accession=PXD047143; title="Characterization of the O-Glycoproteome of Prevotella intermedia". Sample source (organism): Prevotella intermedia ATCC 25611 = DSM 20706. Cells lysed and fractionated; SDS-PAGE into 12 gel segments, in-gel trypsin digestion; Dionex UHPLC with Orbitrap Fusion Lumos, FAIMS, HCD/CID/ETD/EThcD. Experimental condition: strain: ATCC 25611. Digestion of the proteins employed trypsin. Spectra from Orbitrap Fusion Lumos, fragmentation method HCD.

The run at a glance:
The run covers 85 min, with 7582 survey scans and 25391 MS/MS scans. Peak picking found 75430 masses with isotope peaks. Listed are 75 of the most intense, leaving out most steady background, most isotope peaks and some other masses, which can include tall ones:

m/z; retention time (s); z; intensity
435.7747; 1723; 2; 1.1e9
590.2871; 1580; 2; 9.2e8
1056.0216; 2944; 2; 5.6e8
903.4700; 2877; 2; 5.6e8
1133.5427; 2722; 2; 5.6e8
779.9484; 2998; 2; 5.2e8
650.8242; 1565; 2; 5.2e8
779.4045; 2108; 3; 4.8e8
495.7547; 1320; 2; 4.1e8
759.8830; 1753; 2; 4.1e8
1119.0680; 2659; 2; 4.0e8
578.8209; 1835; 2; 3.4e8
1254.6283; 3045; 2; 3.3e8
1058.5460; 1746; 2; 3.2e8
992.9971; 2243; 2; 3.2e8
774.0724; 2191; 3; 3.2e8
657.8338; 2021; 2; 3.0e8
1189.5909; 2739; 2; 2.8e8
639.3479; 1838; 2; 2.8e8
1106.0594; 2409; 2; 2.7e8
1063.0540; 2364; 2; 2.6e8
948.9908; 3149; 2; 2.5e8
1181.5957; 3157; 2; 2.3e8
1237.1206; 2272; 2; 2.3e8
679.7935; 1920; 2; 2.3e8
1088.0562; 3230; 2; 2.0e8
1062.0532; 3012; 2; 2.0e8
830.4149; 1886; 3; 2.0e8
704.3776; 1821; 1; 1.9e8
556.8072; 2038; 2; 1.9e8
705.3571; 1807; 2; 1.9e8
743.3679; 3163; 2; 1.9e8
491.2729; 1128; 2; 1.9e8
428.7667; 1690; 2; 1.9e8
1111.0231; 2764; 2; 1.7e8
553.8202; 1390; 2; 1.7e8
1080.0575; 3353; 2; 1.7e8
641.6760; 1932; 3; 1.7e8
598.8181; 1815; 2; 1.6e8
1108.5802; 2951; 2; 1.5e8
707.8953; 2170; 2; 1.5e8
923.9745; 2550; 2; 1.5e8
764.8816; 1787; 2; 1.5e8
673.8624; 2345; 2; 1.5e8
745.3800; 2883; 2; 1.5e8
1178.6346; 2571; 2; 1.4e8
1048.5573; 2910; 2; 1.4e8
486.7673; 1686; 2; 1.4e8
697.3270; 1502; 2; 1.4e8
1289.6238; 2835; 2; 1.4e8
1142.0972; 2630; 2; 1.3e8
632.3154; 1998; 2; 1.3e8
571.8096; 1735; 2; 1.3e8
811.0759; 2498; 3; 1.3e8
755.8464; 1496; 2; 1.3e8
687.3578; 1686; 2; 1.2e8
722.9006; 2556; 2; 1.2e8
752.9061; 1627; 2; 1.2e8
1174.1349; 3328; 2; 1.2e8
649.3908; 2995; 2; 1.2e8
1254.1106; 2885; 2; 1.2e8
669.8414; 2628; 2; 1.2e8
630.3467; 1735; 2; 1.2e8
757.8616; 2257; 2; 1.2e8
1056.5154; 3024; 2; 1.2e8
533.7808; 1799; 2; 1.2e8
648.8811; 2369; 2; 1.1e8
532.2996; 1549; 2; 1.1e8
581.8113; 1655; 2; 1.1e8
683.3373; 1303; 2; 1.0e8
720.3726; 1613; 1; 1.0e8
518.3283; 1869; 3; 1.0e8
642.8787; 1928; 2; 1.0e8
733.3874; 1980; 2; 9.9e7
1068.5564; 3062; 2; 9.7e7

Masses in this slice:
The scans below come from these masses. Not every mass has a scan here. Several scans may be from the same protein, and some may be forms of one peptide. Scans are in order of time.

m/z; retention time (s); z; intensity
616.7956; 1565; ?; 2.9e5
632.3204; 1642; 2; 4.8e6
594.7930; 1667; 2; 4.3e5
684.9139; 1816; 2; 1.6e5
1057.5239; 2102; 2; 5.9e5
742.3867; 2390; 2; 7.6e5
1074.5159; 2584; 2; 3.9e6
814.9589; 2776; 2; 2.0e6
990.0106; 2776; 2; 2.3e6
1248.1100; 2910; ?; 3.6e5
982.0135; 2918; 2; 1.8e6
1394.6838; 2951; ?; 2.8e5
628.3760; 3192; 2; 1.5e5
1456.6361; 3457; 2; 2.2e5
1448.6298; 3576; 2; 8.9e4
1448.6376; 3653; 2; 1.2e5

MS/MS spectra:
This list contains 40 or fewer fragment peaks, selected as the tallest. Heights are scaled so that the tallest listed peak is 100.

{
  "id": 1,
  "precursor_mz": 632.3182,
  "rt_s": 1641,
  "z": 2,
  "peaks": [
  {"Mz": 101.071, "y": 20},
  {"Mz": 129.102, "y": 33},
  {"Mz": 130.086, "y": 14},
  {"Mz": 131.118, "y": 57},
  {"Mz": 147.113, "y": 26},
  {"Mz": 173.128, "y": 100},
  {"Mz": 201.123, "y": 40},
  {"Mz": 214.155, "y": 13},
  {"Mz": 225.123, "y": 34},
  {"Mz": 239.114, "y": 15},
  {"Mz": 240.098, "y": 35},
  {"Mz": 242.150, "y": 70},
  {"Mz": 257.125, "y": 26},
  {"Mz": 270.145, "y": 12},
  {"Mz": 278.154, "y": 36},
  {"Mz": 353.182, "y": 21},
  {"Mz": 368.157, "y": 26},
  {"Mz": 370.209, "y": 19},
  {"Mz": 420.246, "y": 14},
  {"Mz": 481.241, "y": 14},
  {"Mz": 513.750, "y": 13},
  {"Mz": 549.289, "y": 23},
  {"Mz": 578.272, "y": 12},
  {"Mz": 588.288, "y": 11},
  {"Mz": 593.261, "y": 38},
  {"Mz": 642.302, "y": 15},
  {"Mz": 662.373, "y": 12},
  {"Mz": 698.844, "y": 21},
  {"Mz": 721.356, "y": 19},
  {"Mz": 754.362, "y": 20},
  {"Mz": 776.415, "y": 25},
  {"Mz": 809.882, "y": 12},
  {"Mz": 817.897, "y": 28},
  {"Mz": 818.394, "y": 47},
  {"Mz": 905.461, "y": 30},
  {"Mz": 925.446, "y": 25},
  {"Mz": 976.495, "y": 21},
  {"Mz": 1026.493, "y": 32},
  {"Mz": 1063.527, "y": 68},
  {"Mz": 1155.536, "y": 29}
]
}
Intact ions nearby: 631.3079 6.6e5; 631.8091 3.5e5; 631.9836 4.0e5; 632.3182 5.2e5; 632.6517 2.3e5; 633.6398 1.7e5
Identified fragments: 129.10 y1-18; 130.09 y1-17; 147.11 y1; 173.13 a2; 201.12 b2; 270.15 b3-18; 420.25 y4; 549.29 y5; 662.37 y6; 776.42 y7; 905.46 y8; 976.50 y9; 1063.53 y10
Leading candidate: SLSAENIEATTK (90%)
Protein: a variant or close relative of Phosphoserine phosphatase (PI172_0925, A0AAD1BI94)

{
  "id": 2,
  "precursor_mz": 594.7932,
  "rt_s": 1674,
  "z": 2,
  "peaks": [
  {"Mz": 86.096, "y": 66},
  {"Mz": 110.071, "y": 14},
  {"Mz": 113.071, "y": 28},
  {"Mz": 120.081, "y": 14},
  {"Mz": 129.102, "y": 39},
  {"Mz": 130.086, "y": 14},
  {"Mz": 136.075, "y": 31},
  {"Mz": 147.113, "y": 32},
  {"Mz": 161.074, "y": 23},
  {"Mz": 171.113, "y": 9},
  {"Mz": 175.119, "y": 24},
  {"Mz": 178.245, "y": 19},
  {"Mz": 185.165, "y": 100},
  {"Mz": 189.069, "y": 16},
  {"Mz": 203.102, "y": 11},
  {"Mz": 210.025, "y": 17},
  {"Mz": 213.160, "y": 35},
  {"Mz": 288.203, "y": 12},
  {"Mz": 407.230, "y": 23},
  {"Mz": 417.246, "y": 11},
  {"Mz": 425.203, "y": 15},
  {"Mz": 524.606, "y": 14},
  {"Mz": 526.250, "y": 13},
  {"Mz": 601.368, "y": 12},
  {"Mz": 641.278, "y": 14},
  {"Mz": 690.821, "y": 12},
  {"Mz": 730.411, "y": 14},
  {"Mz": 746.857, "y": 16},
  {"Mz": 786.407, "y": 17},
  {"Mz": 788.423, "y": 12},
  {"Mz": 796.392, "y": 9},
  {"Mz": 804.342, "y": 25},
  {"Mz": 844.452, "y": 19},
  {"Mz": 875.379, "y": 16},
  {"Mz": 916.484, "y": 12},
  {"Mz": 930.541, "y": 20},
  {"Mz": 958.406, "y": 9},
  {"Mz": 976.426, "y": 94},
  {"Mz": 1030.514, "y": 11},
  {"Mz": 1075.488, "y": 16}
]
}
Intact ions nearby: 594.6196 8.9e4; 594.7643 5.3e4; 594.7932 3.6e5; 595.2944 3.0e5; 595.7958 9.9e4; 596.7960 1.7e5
Identified fragments: 86.10 imm. L/I; 129.10 y1-18; 130.09 y1-17; 136.08 imm. Y; 147.11 y1; 185.17 a2; 213.16 b2; 425.20 y3; 526.25 y4; 641.28 y5; 804.34 y6; 875.38 y7; 976.43 y8; 1075.49 y9
Leading candidate: IVTAYDTYDK (99%)
Protein: PhoH-like protein (CTM50_04710, A0A2D3NCH9)

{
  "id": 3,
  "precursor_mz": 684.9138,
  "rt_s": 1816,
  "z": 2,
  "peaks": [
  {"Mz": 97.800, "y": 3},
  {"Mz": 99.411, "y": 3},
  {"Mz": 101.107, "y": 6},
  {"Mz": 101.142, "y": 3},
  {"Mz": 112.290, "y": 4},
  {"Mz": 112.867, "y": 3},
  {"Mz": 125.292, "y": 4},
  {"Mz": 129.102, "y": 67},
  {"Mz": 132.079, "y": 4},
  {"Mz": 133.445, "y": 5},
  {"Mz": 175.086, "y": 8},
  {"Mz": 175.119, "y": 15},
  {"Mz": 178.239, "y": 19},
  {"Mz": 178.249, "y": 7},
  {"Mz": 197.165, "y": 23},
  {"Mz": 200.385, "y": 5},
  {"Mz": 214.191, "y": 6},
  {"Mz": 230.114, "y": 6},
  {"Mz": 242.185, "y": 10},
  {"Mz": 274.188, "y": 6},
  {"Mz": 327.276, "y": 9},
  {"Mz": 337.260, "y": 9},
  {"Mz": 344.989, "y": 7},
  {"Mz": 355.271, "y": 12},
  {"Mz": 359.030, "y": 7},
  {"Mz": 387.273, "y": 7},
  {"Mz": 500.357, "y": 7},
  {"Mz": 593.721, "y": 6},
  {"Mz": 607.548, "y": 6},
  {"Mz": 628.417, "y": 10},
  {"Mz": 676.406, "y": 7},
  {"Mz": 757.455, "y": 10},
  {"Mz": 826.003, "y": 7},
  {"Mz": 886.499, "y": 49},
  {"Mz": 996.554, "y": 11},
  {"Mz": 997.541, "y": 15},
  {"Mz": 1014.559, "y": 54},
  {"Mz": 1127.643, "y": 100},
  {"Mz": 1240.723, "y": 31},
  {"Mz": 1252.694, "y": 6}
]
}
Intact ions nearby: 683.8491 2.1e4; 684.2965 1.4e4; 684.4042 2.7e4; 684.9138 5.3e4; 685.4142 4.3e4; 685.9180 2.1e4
Identified fragments: 101.11 a1; 175.12 y1; 214.19 a2; 242.19 b2; 274.19 y2; 327.28 a3; 337.26 b3-18; 355.27 b3; 387.27 y3; 500.36 y4; 628.42 y5; 676.41 prec-17^2+; 757.46 y6; 886.50 y7; 996.55 y8-18; 997.54 y8-17; 1014.56 y8; 1127.64 y9; 1240.72 y10
Leading candidate: KIIQEEQILVR (99%)
Protein: Phosphoserine phosphatase (PI172_0925, A0AAD1BI94)

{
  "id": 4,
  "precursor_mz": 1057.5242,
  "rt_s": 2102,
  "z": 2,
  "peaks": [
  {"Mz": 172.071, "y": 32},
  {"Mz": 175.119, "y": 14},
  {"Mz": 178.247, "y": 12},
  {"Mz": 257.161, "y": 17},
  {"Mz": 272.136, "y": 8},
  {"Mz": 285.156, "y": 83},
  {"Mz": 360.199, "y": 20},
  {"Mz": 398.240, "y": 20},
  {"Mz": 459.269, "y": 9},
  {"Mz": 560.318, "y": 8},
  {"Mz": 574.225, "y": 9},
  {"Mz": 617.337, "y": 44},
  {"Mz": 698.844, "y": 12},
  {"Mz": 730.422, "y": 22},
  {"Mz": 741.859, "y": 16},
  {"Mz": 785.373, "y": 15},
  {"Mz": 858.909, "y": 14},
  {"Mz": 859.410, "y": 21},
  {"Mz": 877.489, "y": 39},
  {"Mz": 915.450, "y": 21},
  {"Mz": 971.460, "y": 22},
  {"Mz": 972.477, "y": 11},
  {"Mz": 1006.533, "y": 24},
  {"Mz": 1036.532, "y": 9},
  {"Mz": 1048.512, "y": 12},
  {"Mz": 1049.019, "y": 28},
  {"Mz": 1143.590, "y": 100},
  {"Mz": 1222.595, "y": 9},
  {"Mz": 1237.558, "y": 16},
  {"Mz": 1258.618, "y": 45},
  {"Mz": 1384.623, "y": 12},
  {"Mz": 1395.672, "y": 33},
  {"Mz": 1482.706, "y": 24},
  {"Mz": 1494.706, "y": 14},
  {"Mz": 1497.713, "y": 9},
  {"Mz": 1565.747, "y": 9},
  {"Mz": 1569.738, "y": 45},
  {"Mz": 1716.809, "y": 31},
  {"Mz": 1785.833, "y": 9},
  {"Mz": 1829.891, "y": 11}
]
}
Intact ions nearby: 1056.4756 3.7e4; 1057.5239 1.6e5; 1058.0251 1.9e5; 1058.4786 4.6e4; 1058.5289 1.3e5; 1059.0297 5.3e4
Identified fragments: 172.07 b2; 175.12 y1; 257.16 a3; 272.14 y2-17; 285.16 b3; 360.20 y3; 398.24 b4; 459.27 y4; 560.32 y5; 617.34 y6; 730.42 y7; 741.86 y13^2+; 785.37 y14^2+; 858.91 y15^2+; 859.41 y15^2+ 13C; 877.49 y8; 915.45 y16^2+; 971.46 b9; 1006.53 y9; 1048.51 prec-18^2+; 1049.02 prec-17^2+; 1143.59 y10; 1237.56 b11; 1258.62 y11; 1384.62 b12; 1395.67 y12; 1482.71 y13; 1497.71 b13; 1569.74 y14; 1716.81 y15; 1829.89 y16
Leading candidate: GNILFSSHDHEFIGTVANR (99%)
Protein: Probable ATP-binding protein YbiT (CTM50_01035, A0A2D3NAN8)

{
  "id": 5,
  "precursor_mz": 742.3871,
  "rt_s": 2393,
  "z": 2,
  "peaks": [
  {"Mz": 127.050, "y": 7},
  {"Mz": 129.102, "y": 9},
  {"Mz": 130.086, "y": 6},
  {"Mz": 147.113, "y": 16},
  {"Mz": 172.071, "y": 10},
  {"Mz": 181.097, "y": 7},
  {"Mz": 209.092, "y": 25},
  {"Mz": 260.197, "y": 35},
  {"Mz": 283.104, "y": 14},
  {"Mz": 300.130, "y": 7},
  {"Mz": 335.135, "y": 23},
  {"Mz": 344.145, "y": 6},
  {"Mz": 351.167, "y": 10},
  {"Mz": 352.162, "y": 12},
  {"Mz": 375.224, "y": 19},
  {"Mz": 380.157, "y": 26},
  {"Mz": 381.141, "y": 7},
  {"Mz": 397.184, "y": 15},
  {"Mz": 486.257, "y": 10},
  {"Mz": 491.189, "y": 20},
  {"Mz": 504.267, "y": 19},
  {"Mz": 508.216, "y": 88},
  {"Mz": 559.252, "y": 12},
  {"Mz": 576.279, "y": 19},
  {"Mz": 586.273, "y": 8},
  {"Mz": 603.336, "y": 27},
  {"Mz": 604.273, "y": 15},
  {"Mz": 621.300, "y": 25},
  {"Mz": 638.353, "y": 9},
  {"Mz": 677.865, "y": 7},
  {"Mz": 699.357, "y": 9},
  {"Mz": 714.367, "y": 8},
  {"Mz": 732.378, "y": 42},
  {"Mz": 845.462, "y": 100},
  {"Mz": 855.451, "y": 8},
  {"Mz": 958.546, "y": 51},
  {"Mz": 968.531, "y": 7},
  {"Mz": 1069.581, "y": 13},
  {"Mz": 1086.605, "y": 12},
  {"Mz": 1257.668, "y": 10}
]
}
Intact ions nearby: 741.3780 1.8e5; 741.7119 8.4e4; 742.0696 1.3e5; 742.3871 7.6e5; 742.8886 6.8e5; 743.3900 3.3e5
Identified fragments: 129.10 y1-18; 130.09 y1-17; 147.11 y1; 172.07 internal GN; 209.09 b2-18; 260.20 y2; 300.13 internal GNQ; 344.15 internal VED; 375.22 y3; 380.16 b4-18; 381.14 b4-17; 397.18 internal PGNQ; 486.26 y4-18; 504.27 y4; 508.22 b5-18; 603.34 y5; 621.30 b6-18; 677.87 y12^2+; 714.37 y6-18; 732.38 y6; 845.46 y7; 958.55 y8; 1069.58 y9-17; 1086.61 y9; 1257.67 y11
Leading candidate: EPGNQILEVEDLK (99%)
Protein: Probable ATP-binding protein YbiT (CTM50_01035, A0A2D3NAN8)

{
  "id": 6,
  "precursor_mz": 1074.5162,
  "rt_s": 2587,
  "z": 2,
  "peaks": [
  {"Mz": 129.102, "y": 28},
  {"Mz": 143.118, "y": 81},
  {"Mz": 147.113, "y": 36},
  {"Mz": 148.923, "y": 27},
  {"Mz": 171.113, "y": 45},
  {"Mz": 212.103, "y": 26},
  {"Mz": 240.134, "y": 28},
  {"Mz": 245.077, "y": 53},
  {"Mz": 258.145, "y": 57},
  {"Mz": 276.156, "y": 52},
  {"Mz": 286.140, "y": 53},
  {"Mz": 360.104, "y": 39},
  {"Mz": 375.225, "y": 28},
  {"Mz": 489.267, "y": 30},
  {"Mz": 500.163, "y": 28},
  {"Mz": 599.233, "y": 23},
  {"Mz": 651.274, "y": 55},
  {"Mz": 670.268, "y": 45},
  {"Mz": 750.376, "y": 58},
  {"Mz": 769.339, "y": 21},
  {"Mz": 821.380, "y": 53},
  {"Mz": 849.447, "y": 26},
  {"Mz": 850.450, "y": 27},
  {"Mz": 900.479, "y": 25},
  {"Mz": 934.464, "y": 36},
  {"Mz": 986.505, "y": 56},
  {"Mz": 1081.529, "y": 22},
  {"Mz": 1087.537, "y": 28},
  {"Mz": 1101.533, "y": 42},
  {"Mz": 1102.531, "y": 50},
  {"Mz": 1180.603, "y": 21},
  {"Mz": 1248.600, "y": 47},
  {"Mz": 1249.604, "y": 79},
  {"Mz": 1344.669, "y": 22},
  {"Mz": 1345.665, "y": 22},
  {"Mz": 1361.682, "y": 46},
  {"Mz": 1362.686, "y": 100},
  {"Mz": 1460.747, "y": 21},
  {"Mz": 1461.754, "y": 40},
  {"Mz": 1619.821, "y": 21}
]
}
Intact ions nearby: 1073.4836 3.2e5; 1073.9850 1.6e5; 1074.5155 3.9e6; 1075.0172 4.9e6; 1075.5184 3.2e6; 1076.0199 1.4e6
Identified fragments: 129.10 y1-18; 143.12 a2; 147.11 y1; 171.11 b2; 245.08 internal DE; 258.15 a3; 276.16 y2; 286.14 b3; 360.10 internal DED; 375.23 y3; 489.27 y4; 670.27 b7-18; 750.38 y6; 769.34 b8-18; 821.38 b15-18^2+; 849.45 y7; 850.45 y7 13C; 986.51 y8; 1101.53 y9; 1102.53 y9 13C; 1248.60 y10; 1344.67 y11-17; 1345.67 y11-17 13C; 1361.68 y11; 1460.75 y12
Leading candidate: AVDEDGTVLFDHVNFNVEK (99%)
Protein: Probable ATP-binding protein YbiT (CTM50_01035, A0A2D3NAN8)

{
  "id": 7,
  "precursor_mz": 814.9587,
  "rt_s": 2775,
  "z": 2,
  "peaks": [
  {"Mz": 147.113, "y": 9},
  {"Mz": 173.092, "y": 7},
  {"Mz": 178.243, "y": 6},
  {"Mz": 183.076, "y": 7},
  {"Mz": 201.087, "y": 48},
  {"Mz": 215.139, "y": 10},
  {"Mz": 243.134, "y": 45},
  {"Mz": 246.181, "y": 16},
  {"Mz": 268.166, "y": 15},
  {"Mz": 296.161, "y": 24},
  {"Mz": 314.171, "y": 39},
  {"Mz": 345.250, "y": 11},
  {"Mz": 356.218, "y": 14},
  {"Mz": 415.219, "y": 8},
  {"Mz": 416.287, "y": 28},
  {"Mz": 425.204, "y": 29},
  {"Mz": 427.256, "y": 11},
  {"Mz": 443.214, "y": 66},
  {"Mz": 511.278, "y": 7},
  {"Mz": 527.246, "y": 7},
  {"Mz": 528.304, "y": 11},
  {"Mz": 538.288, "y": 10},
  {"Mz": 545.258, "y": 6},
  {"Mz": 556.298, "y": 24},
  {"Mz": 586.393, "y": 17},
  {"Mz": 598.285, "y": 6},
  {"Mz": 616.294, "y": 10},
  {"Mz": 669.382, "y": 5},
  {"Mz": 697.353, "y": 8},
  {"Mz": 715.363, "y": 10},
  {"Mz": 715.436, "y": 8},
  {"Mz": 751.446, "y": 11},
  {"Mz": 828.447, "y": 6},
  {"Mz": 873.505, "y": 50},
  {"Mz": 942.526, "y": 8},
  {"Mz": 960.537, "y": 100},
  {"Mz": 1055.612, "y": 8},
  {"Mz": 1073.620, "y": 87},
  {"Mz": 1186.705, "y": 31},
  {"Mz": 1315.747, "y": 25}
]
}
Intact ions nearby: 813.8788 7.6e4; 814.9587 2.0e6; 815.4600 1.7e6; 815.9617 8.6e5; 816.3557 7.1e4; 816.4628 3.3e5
Identified fragments: 147.11 y1; 173.09 a2; 183.08 b2-18; 201.09 b2; 215.14 internal IE-28; 243.13 internal IE; 246.18 y2; 296.16 b3-18; 314.17 b3; 345.25 y3; 356.22 internal IEI; 415.22 a4; 416.29 y4; 425.20 b4-18; 427.26 internal AIEI; 443.21 b4; 528.30 y11-18^2+; 538.29 b5-18; 556.30 b5; 586.39 y6; 669.38 b6; 715.44 y7; 873.51 y9; 942.53 y10-18; 960.54 y10; 1055.61 y11-18; 1073.62 y11; 1186.71 y12; 1315.75 y13
Leading candidate: EAIEILSGTEGIAVVK (99%)
Protein: PhoH-like protein (CTM50_04710, A0A2D3NCH9)

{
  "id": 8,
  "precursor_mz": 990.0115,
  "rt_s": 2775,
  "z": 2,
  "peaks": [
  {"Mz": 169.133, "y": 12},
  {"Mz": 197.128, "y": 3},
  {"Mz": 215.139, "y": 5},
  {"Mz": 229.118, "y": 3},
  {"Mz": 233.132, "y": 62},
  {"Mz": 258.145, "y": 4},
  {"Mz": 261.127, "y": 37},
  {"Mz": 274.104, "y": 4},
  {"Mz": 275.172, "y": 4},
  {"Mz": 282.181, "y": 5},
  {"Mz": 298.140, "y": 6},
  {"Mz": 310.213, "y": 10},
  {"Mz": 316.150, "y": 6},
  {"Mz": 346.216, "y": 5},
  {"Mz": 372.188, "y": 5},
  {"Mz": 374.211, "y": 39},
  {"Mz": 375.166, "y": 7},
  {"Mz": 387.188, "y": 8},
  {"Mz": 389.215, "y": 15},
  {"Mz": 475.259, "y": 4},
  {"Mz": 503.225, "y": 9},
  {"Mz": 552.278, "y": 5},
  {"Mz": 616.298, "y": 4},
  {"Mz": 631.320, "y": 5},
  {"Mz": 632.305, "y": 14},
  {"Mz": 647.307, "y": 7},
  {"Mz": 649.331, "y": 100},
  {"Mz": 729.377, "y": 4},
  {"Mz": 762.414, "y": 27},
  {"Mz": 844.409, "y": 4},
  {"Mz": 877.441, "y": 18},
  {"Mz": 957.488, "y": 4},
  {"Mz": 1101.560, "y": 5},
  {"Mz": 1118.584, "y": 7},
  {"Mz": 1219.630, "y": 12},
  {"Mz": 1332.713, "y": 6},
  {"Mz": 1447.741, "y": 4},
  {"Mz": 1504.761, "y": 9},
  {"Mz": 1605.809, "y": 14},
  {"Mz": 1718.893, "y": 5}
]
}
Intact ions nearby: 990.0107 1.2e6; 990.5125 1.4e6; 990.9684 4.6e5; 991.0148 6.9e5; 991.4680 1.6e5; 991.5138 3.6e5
Identified fragments: 197.13 b2-64; 215.14 internal IT; 229.12 internal DL; 233.13 a2; 258.15 y2-17; 261.13 b2; 274.10 internal TGD; 275.17 y2; 310.21 b3-64; 346.22 a3; 372.19 y3-17; 374.21 b3; 375.17 internal PYN; 387.19 internal ITGD; 389.22 y3; 475.26 b4; 503.23 internal PYNQ; 552.28 y4; 632.31 y5-17; 647.31 b6; 649.33 y5; 762.41 y6; 877.44 y7; 1101.56 y9-17; 1118.58 y9; 1219.63 y10; 1332.71 y11; 1447.74 y12; 1504.76 y13; 1605.81 y14; 1718.89 y15
Leading candidate: M[Oxidation]IITGDLTQIDLPYNQK (99%)
Protein: PhoH-like protein (CTM50_04710, A0A2D3NCH9)

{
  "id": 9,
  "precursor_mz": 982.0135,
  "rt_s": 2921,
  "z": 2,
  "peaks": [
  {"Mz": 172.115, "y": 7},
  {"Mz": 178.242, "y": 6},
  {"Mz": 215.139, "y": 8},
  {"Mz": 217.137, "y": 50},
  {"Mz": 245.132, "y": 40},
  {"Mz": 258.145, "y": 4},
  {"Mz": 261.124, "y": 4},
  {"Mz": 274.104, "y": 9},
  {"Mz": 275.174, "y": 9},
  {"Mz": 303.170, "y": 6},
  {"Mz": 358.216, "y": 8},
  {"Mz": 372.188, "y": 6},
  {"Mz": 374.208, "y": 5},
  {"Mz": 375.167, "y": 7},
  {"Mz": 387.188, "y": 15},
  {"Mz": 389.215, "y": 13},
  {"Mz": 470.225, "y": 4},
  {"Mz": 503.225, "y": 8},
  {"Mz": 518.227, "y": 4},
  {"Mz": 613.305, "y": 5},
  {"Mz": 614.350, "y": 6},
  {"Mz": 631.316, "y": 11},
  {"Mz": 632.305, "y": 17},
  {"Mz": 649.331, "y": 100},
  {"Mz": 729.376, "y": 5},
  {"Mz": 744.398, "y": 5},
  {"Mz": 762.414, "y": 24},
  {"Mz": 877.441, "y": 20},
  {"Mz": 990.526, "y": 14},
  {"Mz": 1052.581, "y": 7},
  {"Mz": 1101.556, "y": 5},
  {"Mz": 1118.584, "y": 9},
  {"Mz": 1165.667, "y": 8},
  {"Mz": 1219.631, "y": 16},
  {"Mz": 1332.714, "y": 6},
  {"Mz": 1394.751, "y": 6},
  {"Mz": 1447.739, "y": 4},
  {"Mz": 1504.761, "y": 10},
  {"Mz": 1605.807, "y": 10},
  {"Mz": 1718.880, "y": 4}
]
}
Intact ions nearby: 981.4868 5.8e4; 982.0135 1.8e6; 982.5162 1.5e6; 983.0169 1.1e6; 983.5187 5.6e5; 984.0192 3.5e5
Compared with scan 8, the neutral mass is about 16.00 Da lighter. Recurring here: scan 8's y6, y7, y9, y10, y11, y12, y13 and y14. Moved by the same mass: that scan's b2 to 245.13, b3 to 358.22, b6 to 631.32.
Identified fragments: 215.14 internal IT; 217.14 a2; 245.13 b2; 258.15 y2-17; 261.12 internal PY; 274.10 internal TGD; 275.17 y2; 358.22 b3; 372.19 y3-17; 374.21 internal LPY; 375.17 internal PYN; 387.19 internal ITGD; 389.22 y3; 503.23 internal PYNQ; 613.31 b6-18; 631.32 b6; 632.31 y5-17; 649.33 y5; 744.40 b7; 762.41 y6; 877.44 y7; 990.53 y8; 1101.56 y9-17; 1118.58 y9; 1219.63 y10; 1332.71 y11; 1447.74 y12; 1504.76 y13; 1605.81 y14
Leading candidate: MIITGDLTQIDLPYNQK (99%)
Protein: PhoH-like protein (CTM50_04710, A0A2D3NCH9)

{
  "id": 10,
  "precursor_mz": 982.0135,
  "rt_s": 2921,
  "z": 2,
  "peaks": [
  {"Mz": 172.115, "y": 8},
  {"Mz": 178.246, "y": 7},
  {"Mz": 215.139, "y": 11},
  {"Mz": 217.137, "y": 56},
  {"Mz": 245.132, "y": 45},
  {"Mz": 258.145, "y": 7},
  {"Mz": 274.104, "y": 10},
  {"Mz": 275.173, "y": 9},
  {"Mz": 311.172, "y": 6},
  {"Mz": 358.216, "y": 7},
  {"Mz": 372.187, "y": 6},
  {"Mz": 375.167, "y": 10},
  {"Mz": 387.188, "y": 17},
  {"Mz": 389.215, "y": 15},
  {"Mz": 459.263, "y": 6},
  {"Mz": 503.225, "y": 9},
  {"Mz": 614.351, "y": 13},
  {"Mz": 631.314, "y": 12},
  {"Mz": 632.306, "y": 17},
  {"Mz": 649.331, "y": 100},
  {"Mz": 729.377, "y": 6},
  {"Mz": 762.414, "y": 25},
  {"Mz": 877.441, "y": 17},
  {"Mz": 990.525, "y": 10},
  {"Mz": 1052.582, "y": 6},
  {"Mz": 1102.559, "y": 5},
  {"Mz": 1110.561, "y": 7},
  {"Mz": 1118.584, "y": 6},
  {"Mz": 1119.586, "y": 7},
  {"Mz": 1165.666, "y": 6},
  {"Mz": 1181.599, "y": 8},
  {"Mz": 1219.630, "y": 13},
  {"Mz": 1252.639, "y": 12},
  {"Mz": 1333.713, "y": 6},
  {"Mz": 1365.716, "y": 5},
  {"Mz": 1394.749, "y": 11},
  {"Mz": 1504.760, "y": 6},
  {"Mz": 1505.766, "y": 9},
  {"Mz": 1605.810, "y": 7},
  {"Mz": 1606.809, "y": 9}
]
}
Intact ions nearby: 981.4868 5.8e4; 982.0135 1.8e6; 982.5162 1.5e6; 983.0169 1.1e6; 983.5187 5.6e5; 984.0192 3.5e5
Same precursor as scan 9 and at about the same time. Shared peaks include that scan's y5, y6, y7, y8, y9, y10, y13 and y14.
Identified fragments: 215.14 internal IT; 217.14 a2; 245.13 b2; 258.15 y2-17; 274.10 internal TGD; 275.17 y2; 358.22 b3; 372.19 y3-17; 375.17 internal PYN; 387.19 internal ITGD; 389.22 y3; 459.26 b4; 503.23 internal PYNQ; 631.31 b6; 632.31 y5-17; 649.33 y5; 762.41 y6; 877.44 y7; 990.53 y8; 1118.58 y9; 1119.59 y9 13C; 1219.63 y10; 1504.76 y13; 1505.77 y13 13C; 1605.81 y14; 1606.81 y14 13C
Leading candidate: MIITGDLTQIDLPYNQK (99%)
Protein: PhoH-like protein (CTM50_04710, A0A2D3NCH9)

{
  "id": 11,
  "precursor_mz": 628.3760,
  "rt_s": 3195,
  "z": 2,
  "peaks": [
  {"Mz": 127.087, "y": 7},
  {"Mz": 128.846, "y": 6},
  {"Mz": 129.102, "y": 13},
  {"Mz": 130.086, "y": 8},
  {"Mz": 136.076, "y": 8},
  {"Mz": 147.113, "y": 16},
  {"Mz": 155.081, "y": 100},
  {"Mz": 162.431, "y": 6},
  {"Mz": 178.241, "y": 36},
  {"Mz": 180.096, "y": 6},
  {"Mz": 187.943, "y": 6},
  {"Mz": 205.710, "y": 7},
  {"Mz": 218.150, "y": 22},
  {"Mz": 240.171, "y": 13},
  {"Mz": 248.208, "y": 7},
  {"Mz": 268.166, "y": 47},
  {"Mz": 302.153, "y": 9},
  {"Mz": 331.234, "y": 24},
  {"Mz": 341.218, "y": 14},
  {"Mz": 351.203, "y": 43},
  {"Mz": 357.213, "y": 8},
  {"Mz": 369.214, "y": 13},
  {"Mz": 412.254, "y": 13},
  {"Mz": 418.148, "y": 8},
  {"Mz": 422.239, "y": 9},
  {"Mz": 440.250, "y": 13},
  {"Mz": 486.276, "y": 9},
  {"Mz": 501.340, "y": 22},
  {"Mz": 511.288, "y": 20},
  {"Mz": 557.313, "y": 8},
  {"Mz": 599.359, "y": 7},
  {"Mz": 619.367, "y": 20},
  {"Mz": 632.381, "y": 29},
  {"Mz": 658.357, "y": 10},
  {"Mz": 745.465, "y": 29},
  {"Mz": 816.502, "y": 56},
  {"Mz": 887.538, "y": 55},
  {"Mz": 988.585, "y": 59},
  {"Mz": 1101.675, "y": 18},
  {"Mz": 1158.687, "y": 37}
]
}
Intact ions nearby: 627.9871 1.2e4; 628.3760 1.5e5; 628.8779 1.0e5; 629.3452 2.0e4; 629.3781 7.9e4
Identified fragments: 127.09 a2; 129.10 y1-18; 130.09 y1-17; 147.11 y1; 155.08 b2; 218.15 y2; 240.17 a3; 268.17 b3; 302.15 internal IMG; 331.23 y3; 341.22 a4; 351.20 b4-18; 357.21 internal LTAA; 369.21 b4; 412.25 a5; 422.24 b5-18; 440.25 b5; 501.34 y5; 511.29 b6; 619.37 prec-18^2+; 632.38 y6; 745.47 y7; 816.50 y8; 887.54 y9; 988.59 y10; 1101.68 y11; 1158.69 y12
Leading candidate: PGLTAAIMGILAK (99%)
Protein: Phosphoserine phosphatase (PI172_0925, A0AAD1BI94)

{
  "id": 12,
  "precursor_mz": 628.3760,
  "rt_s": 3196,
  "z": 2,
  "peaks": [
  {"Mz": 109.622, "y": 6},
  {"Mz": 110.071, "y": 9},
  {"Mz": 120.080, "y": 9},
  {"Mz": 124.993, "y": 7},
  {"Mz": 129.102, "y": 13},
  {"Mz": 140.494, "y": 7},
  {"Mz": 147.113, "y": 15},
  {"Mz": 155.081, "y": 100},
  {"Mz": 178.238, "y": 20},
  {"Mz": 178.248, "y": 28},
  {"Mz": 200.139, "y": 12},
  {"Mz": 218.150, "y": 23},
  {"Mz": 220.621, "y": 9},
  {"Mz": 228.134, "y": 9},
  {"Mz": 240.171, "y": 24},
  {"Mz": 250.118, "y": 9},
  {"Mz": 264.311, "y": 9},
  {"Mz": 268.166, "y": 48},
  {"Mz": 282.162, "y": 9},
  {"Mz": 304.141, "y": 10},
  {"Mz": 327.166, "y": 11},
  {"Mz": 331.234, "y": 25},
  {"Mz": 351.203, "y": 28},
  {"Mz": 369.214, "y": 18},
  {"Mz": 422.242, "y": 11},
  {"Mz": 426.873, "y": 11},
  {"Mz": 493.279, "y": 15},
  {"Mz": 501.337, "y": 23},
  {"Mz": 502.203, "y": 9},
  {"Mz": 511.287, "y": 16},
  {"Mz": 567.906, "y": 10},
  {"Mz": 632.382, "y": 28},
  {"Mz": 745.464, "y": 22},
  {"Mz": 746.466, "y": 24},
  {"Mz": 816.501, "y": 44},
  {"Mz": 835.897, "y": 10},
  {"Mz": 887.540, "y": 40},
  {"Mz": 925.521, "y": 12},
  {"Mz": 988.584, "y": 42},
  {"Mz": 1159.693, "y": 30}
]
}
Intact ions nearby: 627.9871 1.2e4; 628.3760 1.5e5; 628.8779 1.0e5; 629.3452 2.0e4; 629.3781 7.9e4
Same precursor as scan 11 and at about the same time. Recurring here: scan 11's y2, y3, y5, y6, y7, y8, y9 and y10.
Identified fragments: 129.10 y1-18; 147.11 y1; 155.08 b2; 200.14 y2-18; 218.15 y2; 240.17 a3; 268.17 b3; 331.23 y3; 351.20 b4-18; 369.21 b4; 422.24 b5-18; 493.28 b6-18; 501.34 y5; 511.29 b6; 632.38 y6; 745.46 y7; 816.50 y8; 887.54 y9; 925.52 b10; 988.58 y10
Leading candidate: PGLTAAIMGILAK (99%)
Protein: Phosphoserine phosphatase (PI172_0925, A0AAD1BI94)

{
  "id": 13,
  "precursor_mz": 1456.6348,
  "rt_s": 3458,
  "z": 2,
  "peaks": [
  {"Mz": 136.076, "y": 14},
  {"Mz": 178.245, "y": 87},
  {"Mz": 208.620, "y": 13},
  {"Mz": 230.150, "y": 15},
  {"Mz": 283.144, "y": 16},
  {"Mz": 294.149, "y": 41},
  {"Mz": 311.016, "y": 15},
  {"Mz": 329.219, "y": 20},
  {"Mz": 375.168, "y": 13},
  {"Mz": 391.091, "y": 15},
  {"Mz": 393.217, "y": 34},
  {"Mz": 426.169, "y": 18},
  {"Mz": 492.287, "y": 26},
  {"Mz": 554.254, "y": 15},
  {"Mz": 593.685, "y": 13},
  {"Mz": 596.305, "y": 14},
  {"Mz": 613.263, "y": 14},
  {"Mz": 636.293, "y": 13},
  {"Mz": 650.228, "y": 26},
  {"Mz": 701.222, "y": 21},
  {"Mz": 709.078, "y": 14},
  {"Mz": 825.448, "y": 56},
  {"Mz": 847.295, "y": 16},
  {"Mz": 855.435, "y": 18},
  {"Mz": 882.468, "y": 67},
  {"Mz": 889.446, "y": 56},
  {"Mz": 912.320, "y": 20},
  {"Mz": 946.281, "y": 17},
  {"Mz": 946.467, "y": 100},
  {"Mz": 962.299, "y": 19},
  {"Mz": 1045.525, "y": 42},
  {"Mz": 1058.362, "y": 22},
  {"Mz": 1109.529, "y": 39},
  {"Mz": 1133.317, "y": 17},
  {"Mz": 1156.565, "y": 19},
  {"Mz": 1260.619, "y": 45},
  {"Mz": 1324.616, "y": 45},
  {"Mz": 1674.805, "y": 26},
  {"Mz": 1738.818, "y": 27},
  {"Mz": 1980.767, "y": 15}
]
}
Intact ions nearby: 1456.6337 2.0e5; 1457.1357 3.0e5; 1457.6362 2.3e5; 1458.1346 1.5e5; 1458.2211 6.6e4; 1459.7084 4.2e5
Identified fragments: 136.08 imm. Y; 230.15 y2-64; 283.14 a2; 294.15 y2; 329.22 y3-64; 375.17 internal M[Oxidation]NL; 391.09 internal DC[Carbamidomethyl]D; 393.22 y3; 426.17 b3; 492.29 y4; 596.31 internal PGNEVV; 701.22 b5; 825.45 y8-64; 882.47 y9-64; 889.45 y8; 946.47 y9; 962.30 b7; 1045.53 y10-64; 1058.36 b8-17; 1109.53 y10; 1260.62 y12-64; 1324.62 y12; 1674.81 y15-64; 1738.82 y15
Leading candidate: YFDC[Carbamidomethyl]DM[Oxidation]NLVDWLSQYGPGNEVVM[Oxidation]K (90%)
Protein: Probable ATP-binding protein YbiT (CTM50_01035, A0A2D3NAN8)

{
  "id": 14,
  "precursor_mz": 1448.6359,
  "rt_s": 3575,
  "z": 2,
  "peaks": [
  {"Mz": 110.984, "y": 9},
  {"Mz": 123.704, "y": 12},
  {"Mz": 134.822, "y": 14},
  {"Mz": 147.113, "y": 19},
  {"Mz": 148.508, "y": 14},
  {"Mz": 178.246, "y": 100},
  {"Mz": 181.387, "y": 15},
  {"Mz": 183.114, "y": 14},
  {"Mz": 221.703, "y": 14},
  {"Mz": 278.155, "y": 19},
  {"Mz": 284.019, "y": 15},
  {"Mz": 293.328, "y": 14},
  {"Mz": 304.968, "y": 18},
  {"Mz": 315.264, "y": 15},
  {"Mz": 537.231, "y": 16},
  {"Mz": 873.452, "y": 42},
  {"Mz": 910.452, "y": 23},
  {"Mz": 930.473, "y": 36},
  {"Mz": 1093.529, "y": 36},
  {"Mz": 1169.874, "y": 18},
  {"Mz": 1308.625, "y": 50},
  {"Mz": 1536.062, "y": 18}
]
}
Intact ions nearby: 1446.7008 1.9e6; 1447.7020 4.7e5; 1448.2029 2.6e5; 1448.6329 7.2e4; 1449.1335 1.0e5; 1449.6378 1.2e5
Against scan 13, this peptide measures about 16.00 Da lighter. Moved by the same mass: scan 13's y2 to 278.16, y8 to 873.45, y9 to 930.47, y10 to 1093.53, y12 to 1308.63.
Identified fragments: 147.11 y1; 278.16 y2; 873.45 y8; 930.47 y9; 1093.53 y10; 1308.63 y12
Leading candidate: YFDC[Carbamidomethyl]DM[Oxidation]NLVDWLSQYGPGNEVVMK (90%)
Protein: Probable ATP-binding protein YbiT (CTM50_01035, A0A2D3NAN8)

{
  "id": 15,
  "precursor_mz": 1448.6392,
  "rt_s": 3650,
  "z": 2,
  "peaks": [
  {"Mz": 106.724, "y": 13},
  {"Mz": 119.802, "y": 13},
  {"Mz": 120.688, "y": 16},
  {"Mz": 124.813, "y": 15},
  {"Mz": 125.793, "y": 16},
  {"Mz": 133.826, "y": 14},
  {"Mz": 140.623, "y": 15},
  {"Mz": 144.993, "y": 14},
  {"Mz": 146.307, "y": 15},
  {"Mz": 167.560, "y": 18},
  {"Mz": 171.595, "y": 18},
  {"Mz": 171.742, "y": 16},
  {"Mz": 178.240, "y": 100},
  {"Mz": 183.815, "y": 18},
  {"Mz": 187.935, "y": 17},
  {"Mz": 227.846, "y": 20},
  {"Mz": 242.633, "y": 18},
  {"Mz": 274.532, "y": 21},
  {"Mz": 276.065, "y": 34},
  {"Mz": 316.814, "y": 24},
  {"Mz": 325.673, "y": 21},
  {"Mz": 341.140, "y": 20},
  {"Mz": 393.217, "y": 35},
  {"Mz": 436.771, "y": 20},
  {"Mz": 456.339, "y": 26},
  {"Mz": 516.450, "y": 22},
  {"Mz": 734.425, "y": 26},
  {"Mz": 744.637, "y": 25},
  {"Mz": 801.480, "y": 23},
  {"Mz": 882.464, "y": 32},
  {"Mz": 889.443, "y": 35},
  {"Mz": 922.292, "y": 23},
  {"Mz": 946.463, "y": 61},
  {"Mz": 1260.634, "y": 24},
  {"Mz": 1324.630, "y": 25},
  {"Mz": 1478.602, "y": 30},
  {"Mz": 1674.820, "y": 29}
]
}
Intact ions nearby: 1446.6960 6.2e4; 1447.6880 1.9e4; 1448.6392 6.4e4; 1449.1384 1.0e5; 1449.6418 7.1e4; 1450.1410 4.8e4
Relative to scan 13, this peptide measures about 15.99 Da lighter. The peaks in common include that scan's y3, y8, y9 and y12.
Identified fragments: 393.22 y3; 882.46 y9-64; 889.44 y8; 946.46 y9; 1324.63 y12; 1674.82 y15-64
Leading candidate: YFDC[Carbamidomethyl]DMNLVDWLSQYGPGNEVVM[Oxidation]K (60%); or anything else (40%)
Protein: Probable ATP-binding protein YbiT (CTM50_01035, A0A2D3NAN8), if the peptide is right

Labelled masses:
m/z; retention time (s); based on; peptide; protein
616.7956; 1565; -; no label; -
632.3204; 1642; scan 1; SLSAENIEATTK; a variant or close relative of Phosphoserine phosphatase (A0AAD1BI94)
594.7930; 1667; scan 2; IVTAYDTYDK; PhoH-like protein (A0A2D3NCH9)
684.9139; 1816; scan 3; KIIQEEQILVR; Phosphoserine phosphatase (A0AAD1BI94)
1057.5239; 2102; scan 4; GNILFSSHDHEFIGTVANR; Probable ATP-binding protein YbiT (A0A2D3NAN8)
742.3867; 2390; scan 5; EPGNQILEVEDLK; Probable ATP-binding protein YbiT (A0A2D3NAN8)
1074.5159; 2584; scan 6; AVDEDGTVLFDHVNFNVEK; Probable ATP-binding protein YbiT (A0A2D3NAN8)
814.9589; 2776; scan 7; EAIEILSGTEGIAVVK; PhoH-like protein (A0A2D3NCH9)
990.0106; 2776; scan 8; M[Oxidation]IITGDLTQIDLPYNQK; PhoH-like protein (A0A2D3NCH9)
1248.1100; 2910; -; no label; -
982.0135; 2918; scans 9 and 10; MIITGDLTQIDLPYNQK; PhoH-like protein (A0A2D3NCH9)
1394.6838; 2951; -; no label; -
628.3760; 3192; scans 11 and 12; PGLTAAIMGILAK; Phosphoserine phosphatase (A0AAD1BI94)
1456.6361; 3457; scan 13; YFDC[Carbamidomethyl]DM[Oxidation]NLVDWLSQYGPGNEVVM[Oxidation]K; Probable ATP-binding protein YbiT (A0A2D3NAN8)
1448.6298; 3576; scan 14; YFDC[Carbamidomethyl]DM[Oxidation]NLVDWLSQYGPGNEVVMK; Probable ATP-binding protein YbiT (A0A2D3NAN8)
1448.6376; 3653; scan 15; YFDC[Carbamidomethyl]DMNLVDWLSQYGPGNEVVM[Oxidation]K (uncertain); Probable ATP-binding protein YbiT (A0A2D3NAN8), if the peptide is right

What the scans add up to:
- Scans 1, 3, 11 and 12: 3 peptides of Phosphoserine phosphatase (PI172_0925, A0AAD1BI94) or of its close relatives.
- Scans 2, 7, 8, 9 and 10: 3 peptides of PhoH-like protein (CTM50_04710, A0A2D3NCH9). These scans cover residues 251-267, 272-287 and 302-311 of its 319 residues.
- Scans 4, 5, 6, 13 and 14: 4 peptides of Probable ATP-binding protein YbiT (CTM50_01035, A0A2D3NAN8). These scans cover residues 316-347, 397-420 and 487-505 of its 540 residues. Scan 15 may belong here too.